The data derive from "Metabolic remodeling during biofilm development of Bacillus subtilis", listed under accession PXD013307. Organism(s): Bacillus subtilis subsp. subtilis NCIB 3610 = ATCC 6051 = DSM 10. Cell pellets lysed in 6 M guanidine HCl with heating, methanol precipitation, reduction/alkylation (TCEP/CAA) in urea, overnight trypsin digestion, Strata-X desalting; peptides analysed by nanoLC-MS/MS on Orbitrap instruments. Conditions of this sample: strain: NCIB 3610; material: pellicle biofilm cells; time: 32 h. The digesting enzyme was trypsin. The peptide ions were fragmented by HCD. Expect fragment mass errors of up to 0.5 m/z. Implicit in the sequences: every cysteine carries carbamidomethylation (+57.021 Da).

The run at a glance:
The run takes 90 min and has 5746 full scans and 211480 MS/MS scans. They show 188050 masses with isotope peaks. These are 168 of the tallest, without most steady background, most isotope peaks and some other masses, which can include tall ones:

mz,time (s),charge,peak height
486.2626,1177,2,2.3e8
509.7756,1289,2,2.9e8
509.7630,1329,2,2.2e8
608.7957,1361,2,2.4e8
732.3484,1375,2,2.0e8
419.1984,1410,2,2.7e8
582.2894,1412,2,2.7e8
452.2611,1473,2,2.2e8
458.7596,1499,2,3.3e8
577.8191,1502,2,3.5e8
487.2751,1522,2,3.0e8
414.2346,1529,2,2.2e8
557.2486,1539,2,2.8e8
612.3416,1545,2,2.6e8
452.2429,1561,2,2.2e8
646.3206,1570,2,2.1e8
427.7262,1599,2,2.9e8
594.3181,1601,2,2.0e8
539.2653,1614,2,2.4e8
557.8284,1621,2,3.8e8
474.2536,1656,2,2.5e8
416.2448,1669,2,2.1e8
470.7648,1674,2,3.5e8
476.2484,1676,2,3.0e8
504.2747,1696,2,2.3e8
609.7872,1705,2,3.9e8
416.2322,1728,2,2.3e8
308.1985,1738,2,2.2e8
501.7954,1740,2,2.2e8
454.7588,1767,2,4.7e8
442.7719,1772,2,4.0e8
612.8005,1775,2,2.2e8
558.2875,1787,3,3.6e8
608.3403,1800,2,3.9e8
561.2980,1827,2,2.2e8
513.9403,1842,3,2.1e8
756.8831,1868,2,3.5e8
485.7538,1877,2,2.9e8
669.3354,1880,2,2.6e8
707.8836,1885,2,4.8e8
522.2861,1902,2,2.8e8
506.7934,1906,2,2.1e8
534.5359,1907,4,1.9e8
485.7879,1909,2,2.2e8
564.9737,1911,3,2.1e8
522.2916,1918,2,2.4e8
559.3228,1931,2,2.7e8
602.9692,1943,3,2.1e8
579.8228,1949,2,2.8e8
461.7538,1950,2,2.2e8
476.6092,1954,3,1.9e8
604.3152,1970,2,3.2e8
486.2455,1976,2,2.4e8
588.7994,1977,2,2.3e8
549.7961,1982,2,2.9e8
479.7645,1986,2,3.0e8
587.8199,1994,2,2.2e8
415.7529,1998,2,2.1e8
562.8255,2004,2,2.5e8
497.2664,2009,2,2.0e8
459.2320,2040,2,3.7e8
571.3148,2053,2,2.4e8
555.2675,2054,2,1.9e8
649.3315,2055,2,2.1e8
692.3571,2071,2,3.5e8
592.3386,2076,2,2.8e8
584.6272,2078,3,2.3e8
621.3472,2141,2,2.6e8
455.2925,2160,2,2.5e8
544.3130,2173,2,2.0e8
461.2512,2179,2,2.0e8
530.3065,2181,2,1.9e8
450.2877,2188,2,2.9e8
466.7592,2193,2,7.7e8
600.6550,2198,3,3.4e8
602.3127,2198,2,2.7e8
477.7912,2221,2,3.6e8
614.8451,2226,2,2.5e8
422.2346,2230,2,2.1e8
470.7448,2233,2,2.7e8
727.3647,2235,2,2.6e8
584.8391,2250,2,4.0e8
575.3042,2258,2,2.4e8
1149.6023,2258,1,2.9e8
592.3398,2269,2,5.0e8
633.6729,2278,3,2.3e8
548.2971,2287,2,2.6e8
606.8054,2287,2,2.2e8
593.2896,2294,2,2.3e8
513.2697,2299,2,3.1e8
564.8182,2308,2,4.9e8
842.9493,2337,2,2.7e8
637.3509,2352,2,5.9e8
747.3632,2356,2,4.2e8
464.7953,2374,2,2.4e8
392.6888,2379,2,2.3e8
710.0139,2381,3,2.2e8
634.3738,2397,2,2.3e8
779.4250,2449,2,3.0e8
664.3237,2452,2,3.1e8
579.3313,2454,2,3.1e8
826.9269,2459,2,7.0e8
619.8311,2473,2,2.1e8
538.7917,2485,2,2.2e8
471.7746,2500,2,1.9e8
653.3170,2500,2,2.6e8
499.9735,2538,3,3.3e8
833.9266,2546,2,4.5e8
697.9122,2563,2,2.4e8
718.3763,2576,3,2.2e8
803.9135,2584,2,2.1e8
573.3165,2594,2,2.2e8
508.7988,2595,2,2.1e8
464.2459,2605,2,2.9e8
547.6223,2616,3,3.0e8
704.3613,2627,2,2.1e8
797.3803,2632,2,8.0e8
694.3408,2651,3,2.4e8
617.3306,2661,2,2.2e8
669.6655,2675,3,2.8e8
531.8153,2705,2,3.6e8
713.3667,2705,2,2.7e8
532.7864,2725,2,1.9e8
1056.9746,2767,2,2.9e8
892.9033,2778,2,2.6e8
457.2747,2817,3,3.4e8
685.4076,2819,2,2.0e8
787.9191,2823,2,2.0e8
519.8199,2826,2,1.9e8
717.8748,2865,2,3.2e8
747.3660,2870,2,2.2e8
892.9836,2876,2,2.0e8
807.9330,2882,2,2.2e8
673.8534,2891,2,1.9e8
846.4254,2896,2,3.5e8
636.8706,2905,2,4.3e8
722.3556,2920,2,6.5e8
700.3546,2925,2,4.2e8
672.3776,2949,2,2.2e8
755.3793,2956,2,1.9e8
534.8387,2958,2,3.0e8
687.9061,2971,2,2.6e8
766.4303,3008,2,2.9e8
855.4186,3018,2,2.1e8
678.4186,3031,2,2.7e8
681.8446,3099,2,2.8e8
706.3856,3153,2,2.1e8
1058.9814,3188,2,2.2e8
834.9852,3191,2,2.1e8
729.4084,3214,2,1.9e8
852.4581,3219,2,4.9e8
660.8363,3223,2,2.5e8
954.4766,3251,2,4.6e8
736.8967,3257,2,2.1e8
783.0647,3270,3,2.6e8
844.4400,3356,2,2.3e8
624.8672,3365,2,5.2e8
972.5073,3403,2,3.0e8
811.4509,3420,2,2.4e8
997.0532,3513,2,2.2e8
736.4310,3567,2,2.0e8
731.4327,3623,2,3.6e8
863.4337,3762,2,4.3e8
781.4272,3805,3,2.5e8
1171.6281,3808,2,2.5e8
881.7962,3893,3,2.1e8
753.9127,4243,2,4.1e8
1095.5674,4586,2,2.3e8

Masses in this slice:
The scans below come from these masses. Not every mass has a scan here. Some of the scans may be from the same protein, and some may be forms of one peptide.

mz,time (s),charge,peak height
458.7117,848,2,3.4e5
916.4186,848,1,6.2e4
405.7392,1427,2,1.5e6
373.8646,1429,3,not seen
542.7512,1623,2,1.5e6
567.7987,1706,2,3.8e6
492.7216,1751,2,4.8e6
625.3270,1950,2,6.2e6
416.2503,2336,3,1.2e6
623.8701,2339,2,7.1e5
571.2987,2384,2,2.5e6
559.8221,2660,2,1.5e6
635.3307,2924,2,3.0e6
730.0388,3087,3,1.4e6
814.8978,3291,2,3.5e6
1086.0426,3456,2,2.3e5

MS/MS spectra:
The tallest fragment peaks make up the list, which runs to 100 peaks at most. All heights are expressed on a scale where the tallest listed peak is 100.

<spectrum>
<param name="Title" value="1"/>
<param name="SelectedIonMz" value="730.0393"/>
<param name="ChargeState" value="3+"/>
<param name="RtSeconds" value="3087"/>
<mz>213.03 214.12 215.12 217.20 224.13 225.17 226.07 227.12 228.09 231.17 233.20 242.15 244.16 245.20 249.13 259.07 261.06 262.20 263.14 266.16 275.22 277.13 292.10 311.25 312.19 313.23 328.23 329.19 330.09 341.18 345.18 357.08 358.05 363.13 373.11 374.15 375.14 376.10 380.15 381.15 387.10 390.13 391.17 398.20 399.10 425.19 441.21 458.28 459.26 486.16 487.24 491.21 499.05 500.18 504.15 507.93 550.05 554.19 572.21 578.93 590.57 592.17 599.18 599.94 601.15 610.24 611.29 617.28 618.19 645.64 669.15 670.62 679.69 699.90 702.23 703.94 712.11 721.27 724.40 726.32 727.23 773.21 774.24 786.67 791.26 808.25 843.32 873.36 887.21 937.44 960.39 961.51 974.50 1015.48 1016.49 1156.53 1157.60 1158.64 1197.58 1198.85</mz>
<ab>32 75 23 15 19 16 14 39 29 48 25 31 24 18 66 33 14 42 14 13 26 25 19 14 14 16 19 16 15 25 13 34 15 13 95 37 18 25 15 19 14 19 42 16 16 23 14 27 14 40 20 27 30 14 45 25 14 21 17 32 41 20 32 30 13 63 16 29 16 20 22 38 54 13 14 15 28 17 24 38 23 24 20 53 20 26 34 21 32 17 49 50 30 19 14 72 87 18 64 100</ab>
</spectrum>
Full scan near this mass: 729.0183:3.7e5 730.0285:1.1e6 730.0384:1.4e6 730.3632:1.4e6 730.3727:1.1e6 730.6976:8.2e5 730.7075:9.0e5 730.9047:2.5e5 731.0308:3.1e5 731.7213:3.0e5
Marked peaks: y2 +DK (262.20), y3 +Y (425.19), y4 +F (572.21), y5 +P (669.15), y6 +G (726.32), y7 +F (873.36), y8 +S (960.39), y10 +PV (1156.53), y10^2 (578.93), y15^2 (887.21), b2 +QI (242.15), b7 (791.26), y4-H2O (554.19), b2-H2O (224.13), b4-H2O (398.20), a2 (214.12), y6 iso1 (727.23)
Proposed sequence: QISSPDYKLPVSFGPFYDK [0.99]
Protein: Teichoic acid poly(glycerol phosphate) polymerase (tagF, P13485)

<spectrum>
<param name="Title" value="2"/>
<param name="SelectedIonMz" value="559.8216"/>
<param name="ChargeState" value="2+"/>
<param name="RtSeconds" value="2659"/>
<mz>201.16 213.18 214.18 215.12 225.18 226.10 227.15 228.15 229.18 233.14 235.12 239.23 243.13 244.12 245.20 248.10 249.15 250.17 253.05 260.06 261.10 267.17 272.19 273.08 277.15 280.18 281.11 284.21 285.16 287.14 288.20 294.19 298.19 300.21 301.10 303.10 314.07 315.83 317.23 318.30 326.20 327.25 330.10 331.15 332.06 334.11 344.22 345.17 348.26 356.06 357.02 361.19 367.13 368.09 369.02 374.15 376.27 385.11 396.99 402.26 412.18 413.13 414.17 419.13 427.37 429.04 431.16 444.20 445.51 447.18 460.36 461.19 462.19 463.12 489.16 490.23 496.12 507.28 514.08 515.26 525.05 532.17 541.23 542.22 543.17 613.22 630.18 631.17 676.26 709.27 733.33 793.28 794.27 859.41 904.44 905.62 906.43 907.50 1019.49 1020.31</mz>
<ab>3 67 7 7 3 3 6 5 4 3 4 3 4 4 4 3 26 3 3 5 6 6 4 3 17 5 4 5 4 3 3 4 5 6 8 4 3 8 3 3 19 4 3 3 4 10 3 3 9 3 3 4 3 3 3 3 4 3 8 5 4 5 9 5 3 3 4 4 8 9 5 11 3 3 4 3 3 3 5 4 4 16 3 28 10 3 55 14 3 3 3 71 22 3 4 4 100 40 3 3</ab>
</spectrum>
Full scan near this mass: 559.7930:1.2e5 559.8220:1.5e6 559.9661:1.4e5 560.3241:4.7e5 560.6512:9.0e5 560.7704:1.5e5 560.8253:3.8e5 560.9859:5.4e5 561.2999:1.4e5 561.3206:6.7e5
Marked peaks: y2 +WR (361.19), y5 +APT (630.18), y6 +Y (793.28), y7 +L (906.43), y8 +I (1019.49), b2 +VI (213.18), b3 +L (326.20), y4-H2O (541.23), a3 (298.19), a4 (461.19), b5-H2O or y4-NH3 (542.22), y5 iso1 (631.17), y6 iso1 (794.27), y7 iso1 (907.50)
Proposed sequence: VILYAPTWR [0.99]
Protein: Teichoic acid poly(glycerol phosphate) polymerase (tagF, P13485)

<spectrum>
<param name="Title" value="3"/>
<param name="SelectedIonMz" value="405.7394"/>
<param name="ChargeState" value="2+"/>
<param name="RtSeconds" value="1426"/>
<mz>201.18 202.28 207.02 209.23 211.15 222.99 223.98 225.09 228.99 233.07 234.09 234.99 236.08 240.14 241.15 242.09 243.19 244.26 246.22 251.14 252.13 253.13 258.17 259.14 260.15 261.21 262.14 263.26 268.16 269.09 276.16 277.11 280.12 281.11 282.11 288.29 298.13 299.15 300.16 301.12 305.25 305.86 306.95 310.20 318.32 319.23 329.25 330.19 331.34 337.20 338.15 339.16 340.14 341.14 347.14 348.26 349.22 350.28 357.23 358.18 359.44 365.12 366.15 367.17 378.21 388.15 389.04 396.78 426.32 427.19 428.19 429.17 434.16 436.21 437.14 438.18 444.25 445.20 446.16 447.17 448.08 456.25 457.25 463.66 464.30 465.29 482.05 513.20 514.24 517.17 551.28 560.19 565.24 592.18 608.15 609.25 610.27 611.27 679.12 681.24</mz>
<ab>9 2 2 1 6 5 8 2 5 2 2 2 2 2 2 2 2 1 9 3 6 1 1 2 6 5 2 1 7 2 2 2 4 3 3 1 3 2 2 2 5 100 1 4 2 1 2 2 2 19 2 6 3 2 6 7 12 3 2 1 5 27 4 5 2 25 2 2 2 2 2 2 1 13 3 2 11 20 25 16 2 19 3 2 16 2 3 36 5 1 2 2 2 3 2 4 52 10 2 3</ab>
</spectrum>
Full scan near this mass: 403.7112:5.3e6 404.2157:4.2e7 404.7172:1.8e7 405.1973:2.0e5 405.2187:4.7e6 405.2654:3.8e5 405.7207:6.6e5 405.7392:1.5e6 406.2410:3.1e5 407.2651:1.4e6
Marked peaks: y2 +VK (246.22), y4 +PL (456.25), y5 +G (513.20), y6 +P (610.27), y6^2 (305.86), b2 +EA (201.18), b3 +P (298.13), b3-H2O (280.12), b4-H2O (337.20), y4 iso1 (457.25), y5 iso1 (514.24), y6 iso1 (611.27)
Proposed sequence: EAPGPLVK [0.99]
Protein: Teichoic acid poly(glycerol phosphate) polymerase (tagF, P13485)

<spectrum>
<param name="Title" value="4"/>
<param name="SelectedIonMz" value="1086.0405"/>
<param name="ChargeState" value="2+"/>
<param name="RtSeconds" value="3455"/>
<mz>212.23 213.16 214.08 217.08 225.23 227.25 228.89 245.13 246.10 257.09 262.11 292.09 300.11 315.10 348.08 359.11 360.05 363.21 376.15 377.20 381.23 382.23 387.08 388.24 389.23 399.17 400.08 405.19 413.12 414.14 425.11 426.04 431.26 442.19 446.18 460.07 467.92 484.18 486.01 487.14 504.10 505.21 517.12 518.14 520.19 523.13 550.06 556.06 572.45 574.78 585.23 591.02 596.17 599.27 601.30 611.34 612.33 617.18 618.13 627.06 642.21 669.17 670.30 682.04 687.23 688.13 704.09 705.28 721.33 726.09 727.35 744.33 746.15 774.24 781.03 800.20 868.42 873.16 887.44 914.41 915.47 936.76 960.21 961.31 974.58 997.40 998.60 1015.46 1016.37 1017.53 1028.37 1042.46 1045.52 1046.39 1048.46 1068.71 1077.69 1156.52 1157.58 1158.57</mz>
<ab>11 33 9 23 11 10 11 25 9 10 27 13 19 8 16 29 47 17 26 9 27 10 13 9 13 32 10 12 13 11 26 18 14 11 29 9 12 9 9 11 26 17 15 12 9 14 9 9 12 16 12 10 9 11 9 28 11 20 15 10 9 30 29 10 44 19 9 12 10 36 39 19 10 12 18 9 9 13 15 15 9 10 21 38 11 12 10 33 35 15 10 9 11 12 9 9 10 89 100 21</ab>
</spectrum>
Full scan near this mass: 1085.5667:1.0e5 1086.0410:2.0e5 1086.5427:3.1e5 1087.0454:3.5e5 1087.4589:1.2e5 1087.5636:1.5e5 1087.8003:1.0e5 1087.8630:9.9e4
Compared with scan 1, this peptide measures about 17.03 Da lighter. Recurring here: that scan's y2, y3, y5 and y10. Moved by the same mass: that scan's b2 to 225.23, b7 to 774.24.
Marked peaks: y2 +DK (262.11), y3 +Y (425.11), y5 +PF (669.17), y10 (1156.52), y13^2 +YKL (781.03), b2 +[Gln->pyro-Glu]-QI (225.23), b4 +SS (399.17), b6 +PD (611.34), b7 +Y (774.24), b9 +KL (1015.46), y9-NH3 (1042.46), b4 iso1 (400.08), b6 iso1 (612.33)
Proposed sequence: [Gln->pyro-Glu]-QISSPDYKLPVSFGPFYDK [0.99]
Protein: Teichoic acid poly(glycerol phosphate) polymerase (tagF, P13485)

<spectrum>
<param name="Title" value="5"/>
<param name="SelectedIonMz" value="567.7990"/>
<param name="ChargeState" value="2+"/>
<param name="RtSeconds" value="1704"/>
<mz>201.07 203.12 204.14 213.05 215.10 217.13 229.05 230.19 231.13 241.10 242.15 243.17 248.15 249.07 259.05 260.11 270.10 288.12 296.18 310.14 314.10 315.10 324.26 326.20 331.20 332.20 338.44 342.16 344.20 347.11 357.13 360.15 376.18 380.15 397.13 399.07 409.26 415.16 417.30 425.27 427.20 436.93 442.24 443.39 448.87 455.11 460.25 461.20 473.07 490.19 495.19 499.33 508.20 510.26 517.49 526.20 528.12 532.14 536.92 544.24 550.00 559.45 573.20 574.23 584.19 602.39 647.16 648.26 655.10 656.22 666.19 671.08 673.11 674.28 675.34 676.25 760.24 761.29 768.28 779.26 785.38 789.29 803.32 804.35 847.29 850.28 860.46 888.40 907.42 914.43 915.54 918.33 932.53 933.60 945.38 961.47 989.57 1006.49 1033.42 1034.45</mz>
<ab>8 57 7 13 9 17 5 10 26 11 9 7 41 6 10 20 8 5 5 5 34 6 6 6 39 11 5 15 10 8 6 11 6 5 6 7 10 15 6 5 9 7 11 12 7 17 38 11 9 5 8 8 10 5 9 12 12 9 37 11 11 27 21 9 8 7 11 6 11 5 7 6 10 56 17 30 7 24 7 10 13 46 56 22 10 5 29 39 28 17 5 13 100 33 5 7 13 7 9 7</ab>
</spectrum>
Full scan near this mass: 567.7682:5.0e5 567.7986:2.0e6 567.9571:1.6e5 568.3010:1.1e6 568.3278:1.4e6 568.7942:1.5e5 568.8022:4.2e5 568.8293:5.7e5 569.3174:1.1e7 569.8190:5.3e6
Marked peaks: y2 +IK (260.11), y3 +A (331.20), y4 +E (460.25), y5 +I (573.20), y6 +T (674.28), y7 +E (803.32), y8 +E (932.53), y9 +T (1033.42), y9^2 (517.49), b2 +TT (203.12), y4-H2O (442.24), y7-H2O (785.38), y8-H2O (914.43), b3-H2O (314.10), b5-H2O (544.24), y5 iso1 (574.23), y8 iso1 (933.60), y9 iso1 (1034.45)
Proposed sequence: TTEETIEAIK [0.99]
Protein: Teichoic acid poly(glycerol phosphate) polymerase (tagF, P13485)

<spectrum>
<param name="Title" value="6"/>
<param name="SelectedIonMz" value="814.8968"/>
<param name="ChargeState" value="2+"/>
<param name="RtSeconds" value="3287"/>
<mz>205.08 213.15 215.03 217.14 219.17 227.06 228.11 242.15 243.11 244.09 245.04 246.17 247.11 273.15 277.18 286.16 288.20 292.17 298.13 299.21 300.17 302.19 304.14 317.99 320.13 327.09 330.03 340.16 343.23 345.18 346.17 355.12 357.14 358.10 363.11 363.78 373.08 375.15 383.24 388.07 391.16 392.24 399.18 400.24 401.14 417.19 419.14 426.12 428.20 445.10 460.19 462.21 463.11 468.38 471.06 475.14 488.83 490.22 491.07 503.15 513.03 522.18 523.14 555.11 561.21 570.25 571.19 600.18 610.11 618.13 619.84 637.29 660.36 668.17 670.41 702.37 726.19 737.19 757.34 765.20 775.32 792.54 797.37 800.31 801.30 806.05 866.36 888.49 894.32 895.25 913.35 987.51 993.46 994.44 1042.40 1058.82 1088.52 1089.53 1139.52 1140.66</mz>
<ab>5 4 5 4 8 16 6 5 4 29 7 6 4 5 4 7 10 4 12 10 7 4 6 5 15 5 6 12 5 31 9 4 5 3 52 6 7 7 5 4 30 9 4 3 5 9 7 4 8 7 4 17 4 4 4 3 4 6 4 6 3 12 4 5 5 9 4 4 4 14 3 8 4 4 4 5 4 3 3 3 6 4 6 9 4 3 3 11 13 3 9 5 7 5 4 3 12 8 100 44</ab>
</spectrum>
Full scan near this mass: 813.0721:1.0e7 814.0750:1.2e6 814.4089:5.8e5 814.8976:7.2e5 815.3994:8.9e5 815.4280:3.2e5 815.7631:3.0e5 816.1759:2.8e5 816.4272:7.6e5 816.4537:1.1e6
Marked peaks: y3 +EVK (375.15), y4 +F (522.18), y5 +D (637.29), y6 +Y (800.31), y7 +L (913.35), y8 +E (1042.40), y9 +P (1139.52), b3 +ADG (244.09), b4 +F (391.16), b5 +V (490.22), y3-H2O (357.14), b4-H2O (373.08), a4 (363.11), a5 (462.21), y9^2 or b6-NH3 (570.25), b4 iso1 (392.24), y4 iso1 (523.14), y6 iso1 (801.30), y9 iso1 (1140.66)
Proposed sequence: ADGFVPELYDFEVK [0.99]
Protein: Teichoic acid poly(glycerol phosphate) polymerase (tagF, P13485)

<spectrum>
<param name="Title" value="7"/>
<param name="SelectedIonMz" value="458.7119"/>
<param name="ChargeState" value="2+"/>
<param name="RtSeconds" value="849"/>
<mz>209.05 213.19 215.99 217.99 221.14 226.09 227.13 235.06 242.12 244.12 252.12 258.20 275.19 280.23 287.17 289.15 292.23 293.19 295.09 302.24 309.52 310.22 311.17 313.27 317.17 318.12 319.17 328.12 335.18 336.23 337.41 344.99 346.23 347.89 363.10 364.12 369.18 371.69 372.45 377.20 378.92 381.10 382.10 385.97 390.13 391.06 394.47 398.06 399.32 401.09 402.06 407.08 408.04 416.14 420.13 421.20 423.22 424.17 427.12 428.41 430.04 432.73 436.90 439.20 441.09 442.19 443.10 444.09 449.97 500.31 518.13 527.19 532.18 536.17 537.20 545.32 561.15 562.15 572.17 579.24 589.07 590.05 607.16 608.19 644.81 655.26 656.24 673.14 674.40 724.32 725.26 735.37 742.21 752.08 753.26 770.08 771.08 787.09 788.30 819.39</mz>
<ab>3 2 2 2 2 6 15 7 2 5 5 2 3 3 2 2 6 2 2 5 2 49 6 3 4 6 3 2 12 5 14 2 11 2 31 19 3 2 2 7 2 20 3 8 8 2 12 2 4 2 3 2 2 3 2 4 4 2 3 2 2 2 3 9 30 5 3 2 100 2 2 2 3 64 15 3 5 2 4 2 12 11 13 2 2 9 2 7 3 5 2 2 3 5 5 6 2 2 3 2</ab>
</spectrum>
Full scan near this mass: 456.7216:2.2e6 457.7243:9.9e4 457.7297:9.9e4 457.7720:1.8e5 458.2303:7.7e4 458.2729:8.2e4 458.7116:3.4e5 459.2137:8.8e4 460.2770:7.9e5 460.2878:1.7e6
Marked peaks: y2 +YK (310.22), y3 +E (439.20), y4 +P (536.17), y5^2 +H (337.41), y6^2 +N (394.47), b2 +EN (244.12), b3 +H (381.10), b5 +PE (607.16), y3-H2O (421.20), y5-H2O (655.26), b2-H2O (226.09), b2-NH3 (227.13), b3-H2O (363.10), parent-H2O^2 (449.97), b3 iso1 (382.10), y4 iso1 (537.20), b5 iso1 (608.19)
Proposed sequence: ENHPEYK [0.99]
Protein: Teichoic acid poly(glycerol phosphate) polymerase (tagF, P13485)

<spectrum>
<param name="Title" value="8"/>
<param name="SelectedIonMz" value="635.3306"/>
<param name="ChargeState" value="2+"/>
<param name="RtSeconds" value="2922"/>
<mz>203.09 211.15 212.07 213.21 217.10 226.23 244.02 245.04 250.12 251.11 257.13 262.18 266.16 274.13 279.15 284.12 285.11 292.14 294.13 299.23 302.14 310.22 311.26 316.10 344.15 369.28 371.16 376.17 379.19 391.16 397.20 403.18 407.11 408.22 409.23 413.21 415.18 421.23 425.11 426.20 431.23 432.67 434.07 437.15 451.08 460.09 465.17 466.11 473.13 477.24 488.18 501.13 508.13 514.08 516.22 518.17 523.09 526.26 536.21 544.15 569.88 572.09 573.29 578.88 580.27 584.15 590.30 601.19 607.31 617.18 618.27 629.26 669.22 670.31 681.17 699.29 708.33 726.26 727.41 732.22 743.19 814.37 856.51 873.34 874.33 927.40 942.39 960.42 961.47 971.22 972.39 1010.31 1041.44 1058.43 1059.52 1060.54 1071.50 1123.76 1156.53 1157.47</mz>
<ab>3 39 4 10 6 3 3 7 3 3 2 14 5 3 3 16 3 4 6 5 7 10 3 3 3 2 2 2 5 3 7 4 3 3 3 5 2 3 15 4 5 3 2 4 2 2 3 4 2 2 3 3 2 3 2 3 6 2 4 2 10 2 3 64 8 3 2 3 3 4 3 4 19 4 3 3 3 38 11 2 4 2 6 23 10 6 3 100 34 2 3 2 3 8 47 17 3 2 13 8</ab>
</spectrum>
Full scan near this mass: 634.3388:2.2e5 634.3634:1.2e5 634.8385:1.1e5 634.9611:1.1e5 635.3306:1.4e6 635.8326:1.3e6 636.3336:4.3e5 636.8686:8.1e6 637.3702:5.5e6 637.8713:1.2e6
Relative to scan 1, the neutral mass is about 918.45 Da lighter. Shared peaks include scan 1's y2, y3, y5, y6, y7, y8, y10 and y10^2.
Marked peaks: y2 +DK (262.18), y3 +Y (425.11), y5 +PF (669.22), y6 +G (726.26), y7 +F (873.34), y8 +S (960.42), y9 +V (1059.52), y10 +P (1156.53), y10^2 (578.88), b2 +LP (211.15), b3 +V (310.22), b4 +S (397.20), y2-NH3 (245.04), y6-H2O (708.33), y8-H2O (942.39), y9-H2O (1041.44), y10-H2O^2 (569.88), b3-H2O (292.14), b4-H2O (379.19), b5-H2O (526.26), a4 (369.28), y3 iso1 (426.20), y5 iso1 (670.31), y6 iso1 (727.41), y7 iso1 (874.33), y8 iso1 (961.47), y9 iso1 (1060.54), y10 iso1 (1157.47)
Proposed sequence: LPVSFGPFYDK [0.99]
Protein: Teichoic acid poly(glycerol phosphate) polymerase (tagF, P13485)

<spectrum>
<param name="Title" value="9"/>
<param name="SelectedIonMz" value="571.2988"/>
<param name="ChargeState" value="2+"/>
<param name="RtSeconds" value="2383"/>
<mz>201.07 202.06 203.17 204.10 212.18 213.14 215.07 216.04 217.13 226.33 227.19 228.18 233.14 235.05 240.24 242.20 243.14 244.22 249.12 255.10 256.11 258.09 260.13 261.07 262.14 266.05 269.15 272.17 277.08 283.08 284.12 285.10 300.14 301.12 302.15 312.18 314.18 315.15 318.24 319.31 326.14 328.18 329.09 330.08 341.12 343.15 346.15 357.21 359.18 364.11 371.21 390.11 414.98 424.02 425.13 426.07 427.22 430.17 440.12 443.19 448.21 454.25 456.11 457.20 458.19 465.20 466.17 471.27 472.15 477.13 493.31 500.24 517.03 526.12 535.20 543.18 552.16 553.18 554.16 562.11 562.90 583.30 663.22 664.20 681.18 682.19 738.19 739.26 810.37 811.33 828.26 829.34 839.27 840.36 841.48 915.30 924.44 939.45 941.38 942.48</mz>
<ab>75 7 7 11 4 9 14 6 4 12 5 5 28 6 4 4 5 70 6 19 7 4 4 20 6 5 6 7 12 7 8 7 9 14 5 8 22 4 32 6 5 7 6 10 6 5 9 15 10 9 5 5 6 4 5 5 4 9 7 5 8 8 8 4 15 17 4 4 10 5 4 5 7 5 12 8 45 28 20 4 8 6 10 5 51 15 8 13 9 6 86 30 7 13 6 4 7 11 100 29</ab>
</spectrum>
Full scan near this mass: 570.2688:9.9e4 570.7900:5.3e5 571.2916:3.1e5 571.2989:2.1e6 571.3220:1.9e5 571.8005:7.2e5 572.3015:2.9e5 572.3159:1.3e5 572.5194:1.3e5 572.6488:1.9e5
Marked peaks: y2 +GK (204.10), y3 +N (318.24), y4 +F (465.20), y5 +S (552.16), y6 +E (681.18), y7 +F (828.26), y8 +I (941.38), b2 +TV (201.07), b3 +I (314.18), y3-H2O (300.14), y3-NH3 (301.12), y5-NH3 (535.20), y6-H2O (663.22), b4-H2O (443.19), y4 iso1 (466.17), y6 iso1 (682.19), y7 iso1 (829.34), y8 iso1 (942.48)
Proposed sequence: TVIFESFNGK [0.99]
Protein: Teichoic acid poly(glycerol phosphate) polymerase (tagF, P13485)

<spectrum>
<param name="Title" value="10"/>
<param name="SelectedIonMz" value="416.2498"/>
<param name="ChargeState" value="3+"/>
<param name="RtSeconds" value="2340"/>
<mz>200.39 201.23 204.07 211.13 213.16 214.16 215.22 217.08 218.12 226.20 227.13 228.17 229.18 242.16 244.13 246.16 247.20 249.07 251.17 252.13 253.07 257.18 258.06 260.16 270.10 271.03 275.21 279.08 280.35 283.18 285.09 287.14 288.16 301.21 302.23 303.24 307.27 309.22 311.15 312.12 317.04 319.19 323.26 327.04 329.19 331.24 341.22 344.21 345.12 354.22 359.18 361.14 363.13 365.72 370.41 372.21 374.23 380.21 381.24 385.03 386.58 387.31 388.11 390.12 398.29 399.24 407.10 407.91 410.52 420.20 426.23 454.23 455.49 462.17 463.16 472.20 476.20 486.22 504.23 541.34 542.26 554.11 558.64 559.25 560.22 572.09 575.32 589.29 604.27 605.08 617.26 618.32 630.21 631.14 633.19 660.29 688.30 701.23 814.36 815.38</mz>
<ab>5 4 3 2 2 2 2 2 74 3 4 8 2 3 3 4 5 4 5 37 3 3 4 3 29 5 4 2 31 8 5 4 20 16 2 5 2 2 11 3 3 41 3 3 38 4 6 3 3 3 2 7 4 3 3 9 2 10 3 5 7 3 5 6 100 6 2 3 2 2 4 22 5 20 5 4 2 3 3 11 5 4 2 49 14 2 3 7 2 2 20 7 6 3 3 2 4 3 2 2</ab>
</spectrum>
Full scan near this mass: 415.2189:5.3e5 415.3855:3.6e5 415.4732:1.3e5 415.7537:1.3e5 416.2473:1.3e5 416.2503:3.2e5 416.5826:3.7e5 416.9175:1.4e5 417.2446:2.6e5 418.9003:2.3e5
Against scan 2, this peptide measures about 128.10 Da heavier. Recurring here: that scan's y2. Shifted by that mass: scan 2's b2 to 341.22 (b3 here), b3 to 454.23 (b4 here).
Marked peaks: y2 +WR (361.14), y3 +T (462.17), y4 +P (559.25), y4^2 (280.35), b3 +KVI (341.22), b4 +L (454.23), b5 +Y (617.26), b6 +A (688.30), y3 iso1 (463.16), y4 iso1 (560.22), b5 iso1 (618.32)
Proposed sequence: KVILYAPTWR [0.99]
Protein: Teichoic acid poly(glycerol phosphate) polymerase (tagF, P13485)

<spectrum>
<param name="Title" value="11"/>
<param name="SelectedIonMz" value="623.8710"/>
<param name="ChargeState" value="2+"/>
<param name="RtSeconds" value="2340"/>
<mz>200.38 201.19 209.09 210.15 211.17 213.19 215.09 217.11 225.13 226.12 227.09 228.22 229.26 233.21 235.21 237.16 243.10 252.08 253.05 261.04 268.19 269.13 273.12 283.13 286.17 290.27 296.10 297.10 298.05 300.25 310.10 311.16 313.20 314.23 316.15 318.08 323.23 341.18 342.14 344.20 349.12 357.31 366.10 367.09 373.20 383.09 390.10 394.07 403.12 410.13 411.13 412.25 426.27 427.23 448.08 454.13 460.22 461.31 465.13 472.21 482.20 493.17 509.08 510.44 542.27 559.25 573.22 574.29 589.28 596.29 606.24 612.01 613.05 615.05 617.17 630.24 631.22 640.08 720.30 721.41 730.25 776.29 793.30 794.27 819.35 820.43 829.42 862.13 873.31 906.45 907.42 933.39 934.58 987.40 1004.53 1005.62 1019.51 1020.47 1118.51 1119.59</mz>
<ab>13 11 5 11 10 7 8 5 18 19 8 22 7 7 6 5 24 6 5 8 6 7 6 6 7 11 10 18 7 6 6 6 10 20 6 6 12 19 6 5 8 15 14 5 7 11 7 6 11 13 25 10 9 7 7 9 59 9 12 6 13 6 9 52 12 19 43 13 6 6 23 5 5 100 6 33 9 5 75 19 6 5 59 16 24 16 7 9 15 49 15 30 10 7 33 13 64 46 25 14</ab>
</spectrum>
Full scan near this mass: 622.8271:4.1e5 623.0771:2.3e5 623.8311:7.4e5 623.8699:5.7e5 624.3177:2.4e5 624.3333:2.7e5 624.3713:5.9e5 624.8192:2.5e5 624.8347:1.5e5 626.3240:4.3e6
Compared with scan 2, the neutral mass is about 128.10 Da heavier. The peaks in common include scan 2's y5, y6, y7 and y8. Shifted by that mass: scan 2's b2 to 341.18 (b3 here).
Marked peaks: y4 (559.25), y5 +A (630.24), y6 +Y (793.30), y7 +L (906.45), y8 +I (1019.51), y8^2 (510.44), y9 +V (1118.51), b2 +KV (228.22), b3 +I (341.18), y2-NH3 (344.20), y6-NH3 (776.29), b2-H2O (210.15), b3-H2O (323.23), a3 (313.20), a4 (426.27), parent-H2O^2 (615.05), y5 iso1 (631.22), y6 iso1 (794.27), y7 iso1 (907.42), y8 iso1 (1020.47), y9 iso1 (1119.59)
Proposed sequence: KVILYAPTWR [0.99]
Protein: Teichoic acid poly(glycerol phosphate) polymerase (tagF, P13485)

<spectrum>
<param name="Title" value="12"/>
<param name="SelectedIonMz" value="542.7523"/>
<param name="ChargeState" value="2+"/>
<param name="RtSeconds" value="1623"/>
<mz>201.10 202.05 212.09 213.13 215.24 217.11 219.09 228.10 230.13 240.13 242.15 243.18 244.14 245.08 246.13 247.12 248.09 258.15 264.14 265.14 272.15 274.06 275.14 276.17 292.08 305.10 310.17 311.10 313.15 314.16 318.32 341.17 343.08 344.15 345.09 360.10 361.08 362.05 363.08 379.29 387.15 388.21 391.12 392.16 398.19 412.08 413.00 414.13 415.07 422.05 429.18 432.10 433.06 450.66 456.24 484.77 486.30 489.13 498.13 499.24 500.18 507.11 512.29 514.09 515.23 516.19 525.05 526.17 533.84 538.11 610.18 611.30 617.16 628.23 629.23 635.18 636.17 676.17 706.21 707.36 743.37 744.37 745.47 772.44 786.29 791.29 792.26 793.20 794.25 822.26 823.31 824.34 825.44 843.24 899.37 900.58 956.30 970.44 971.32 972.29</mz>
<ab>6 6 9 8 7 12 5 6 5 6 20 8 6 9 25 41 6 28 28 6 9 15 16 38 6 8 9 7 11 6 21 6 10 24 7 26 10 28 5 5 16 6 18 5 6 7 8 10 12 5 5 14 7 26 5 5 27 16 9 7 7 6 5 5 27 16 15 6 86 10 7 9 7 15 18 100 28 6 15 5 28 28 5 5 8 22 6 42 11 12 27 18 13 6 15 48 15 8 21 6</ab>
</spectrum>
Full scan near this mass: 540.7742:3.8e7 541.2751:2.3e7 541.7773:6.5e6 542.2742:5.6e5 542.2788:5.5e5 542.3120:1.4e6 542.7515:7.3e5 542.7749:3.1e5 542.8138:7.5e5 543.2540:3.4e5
Marked peaks: y2 +EK (276.17), y3 +D (391.12), y4 +F (538.11), y5 +P (635.18), y5^2 (318.32), y6 +A (706.21), y7 +S (793.20), y8 +Y (956.30), b2 +QY (292.08), b3 +S (379.29), y2-H2O (258.15), y5-H2O (617.16), b2-H2O (274.06), b2-NH3 (275.14), b3-NH3 (362.05), b4-H2O (432.10), b6-H2O (676.17), b7-H2O (791.29), a2 (264.14), parent-H2O^2 (533.84), b3-NH3 iso1 (363.08), y3 iso1 (392.16), y5 iso1 (636.17), y6 iso1 (707.36), y7 iso1 (794.25)
Proposed sequence: QYSAPFDEK [0.99]
Protein: Teichoic acid poly(glycerol phosphate) polymerase (tagF, P13485)

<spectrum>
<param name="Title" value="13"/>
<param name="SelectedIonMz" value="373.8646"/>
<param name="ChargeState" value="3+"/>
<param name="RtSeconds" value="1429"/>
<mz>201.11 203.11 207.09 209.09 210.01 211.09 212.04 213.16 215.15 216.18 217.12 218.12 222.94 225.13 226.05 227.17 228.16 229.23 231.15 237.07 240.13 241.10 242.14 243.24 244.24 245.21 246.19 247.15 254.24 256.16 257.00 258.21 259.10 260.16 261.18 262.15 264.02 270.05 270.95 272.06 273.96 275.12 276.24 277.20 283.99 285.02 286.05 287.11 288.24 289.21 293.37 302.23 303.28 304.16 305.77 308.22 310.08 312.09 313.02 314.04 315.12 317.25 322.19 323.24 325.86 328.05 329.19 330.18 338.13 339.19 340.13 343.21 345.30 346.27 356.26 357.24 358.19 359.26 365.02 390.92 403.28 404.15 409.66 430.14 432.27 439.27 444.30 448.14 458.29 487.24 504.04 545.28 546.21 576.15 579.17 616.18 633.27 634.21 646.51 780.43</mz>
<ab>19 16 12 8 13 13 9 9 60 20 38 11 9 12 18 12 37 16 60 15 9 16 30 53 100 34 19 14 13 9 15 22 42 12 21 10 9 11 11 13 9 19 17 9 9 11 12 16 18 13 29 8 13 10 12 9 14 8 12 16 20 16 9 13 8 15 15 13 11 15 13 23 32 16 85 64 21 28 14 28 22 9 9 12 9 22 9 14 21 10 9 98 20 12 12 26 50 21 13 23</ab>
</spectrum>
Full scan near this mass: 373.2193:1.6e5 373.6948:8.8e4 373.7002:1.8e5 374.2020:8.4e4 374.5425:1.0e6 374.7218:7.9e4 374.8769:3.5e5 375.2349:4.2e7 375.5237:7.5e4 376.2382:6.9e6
Marked peaks: y2 +KR (303.28), y3 +E (432.27), y4^2 +N (273.96), y5 +S (633.27), y5^2 (317.25), y6 +F (780.43), y6^2 (390.92), y7^2 +P (439.27), b2 +EI (243.24), b4 +PF (487.24), b4^2 (244.24), a2 (215.15), y5 iso1 (634.21)
Proposed sequence: EIPFSNEKR [0.98]
Protein: Teichoic acid poly(glycerol phosphate) polymerase (tagF, P13485)

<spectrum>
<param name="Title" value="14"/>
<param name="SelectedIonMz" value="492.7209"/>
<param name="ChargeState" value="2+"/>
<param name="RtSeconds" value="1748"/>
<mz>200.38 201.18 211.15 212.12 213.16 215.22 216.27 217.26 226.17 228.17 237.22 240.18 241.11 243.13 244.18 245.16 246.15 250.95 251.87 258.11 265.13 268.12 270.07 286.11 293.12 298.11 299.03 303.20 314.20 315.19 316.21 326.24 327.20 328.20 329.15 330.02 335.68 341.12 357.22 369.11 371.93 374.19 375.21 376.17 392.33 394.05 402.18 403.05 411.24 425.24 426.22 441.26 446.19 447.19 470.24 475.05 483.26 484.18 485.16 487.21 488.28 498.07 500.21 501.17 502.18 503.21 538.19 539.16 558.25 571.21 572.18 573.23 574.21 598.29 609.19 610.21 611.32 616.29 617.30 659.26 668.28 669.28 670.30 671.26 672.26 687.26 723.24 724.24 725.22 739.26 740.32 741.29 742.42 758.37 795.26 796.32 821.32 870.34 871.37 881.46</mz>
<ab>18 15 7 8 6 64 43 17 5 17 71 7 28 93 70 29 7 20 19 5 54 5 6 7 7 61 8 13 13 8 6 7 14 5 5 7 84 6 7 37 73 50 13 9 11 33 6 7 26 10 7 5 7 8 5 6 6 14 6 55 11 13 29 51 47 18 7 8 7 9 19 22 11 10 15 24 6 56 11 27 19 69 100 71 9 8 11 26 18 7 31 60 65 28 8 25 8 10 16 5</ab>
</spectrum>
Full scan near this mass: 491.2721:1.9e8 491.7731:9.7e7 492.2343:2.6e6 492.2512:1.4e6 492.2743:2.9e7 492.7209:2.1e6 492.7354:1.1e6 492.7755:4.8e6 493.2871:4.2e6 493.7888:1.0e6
Marked peaks: none
Proposed sequence: unidentified

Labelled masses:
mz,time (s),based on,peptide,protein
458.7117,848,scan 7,ENHPEYK,tagF
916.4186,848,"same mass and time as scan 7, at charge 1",ENHPEYK,tagF
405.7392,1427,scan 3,EAPGPLVK,tagF
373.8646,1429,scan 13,EIPFSNEKR,tagF
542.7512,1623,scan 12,QYSAPFDEK,tagF
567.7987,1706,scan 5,TTEETIEAIK,tagF
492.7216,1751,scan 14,not assigned,-
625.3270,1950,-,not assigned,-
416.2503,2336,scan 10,KVILYAPTWR,tagF
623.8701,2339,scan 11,KVILYAPTWR,tagF
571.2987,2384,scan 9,TVIFESFNGK,tagF
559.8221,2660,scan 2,VILYAPTWR,tagF
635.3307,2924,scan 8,LPVSFGPFYDK,tagF
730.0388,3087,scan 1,QISSPDYKLPVSFGPFYDK,tagF
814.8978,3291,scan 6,ADGFVPELYDFEVK,tagF
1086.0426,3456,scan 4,[Gln->pyro-Glu]-QISSPDYKLPVSFGPFYDK,tagF

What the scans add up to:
- Scans 1, 2, 3, 4, 5, 6, 7, 8, 9, 10, 11, 12 and 13: 11 peptides of Teichoic acid poly(glycerol phosphate) polymerase (tagF, P13485). These scans cover residues 236-249, 254-262, 383-392, 407-413, 421-429, 567-576 and 689-725 of its 746 residues.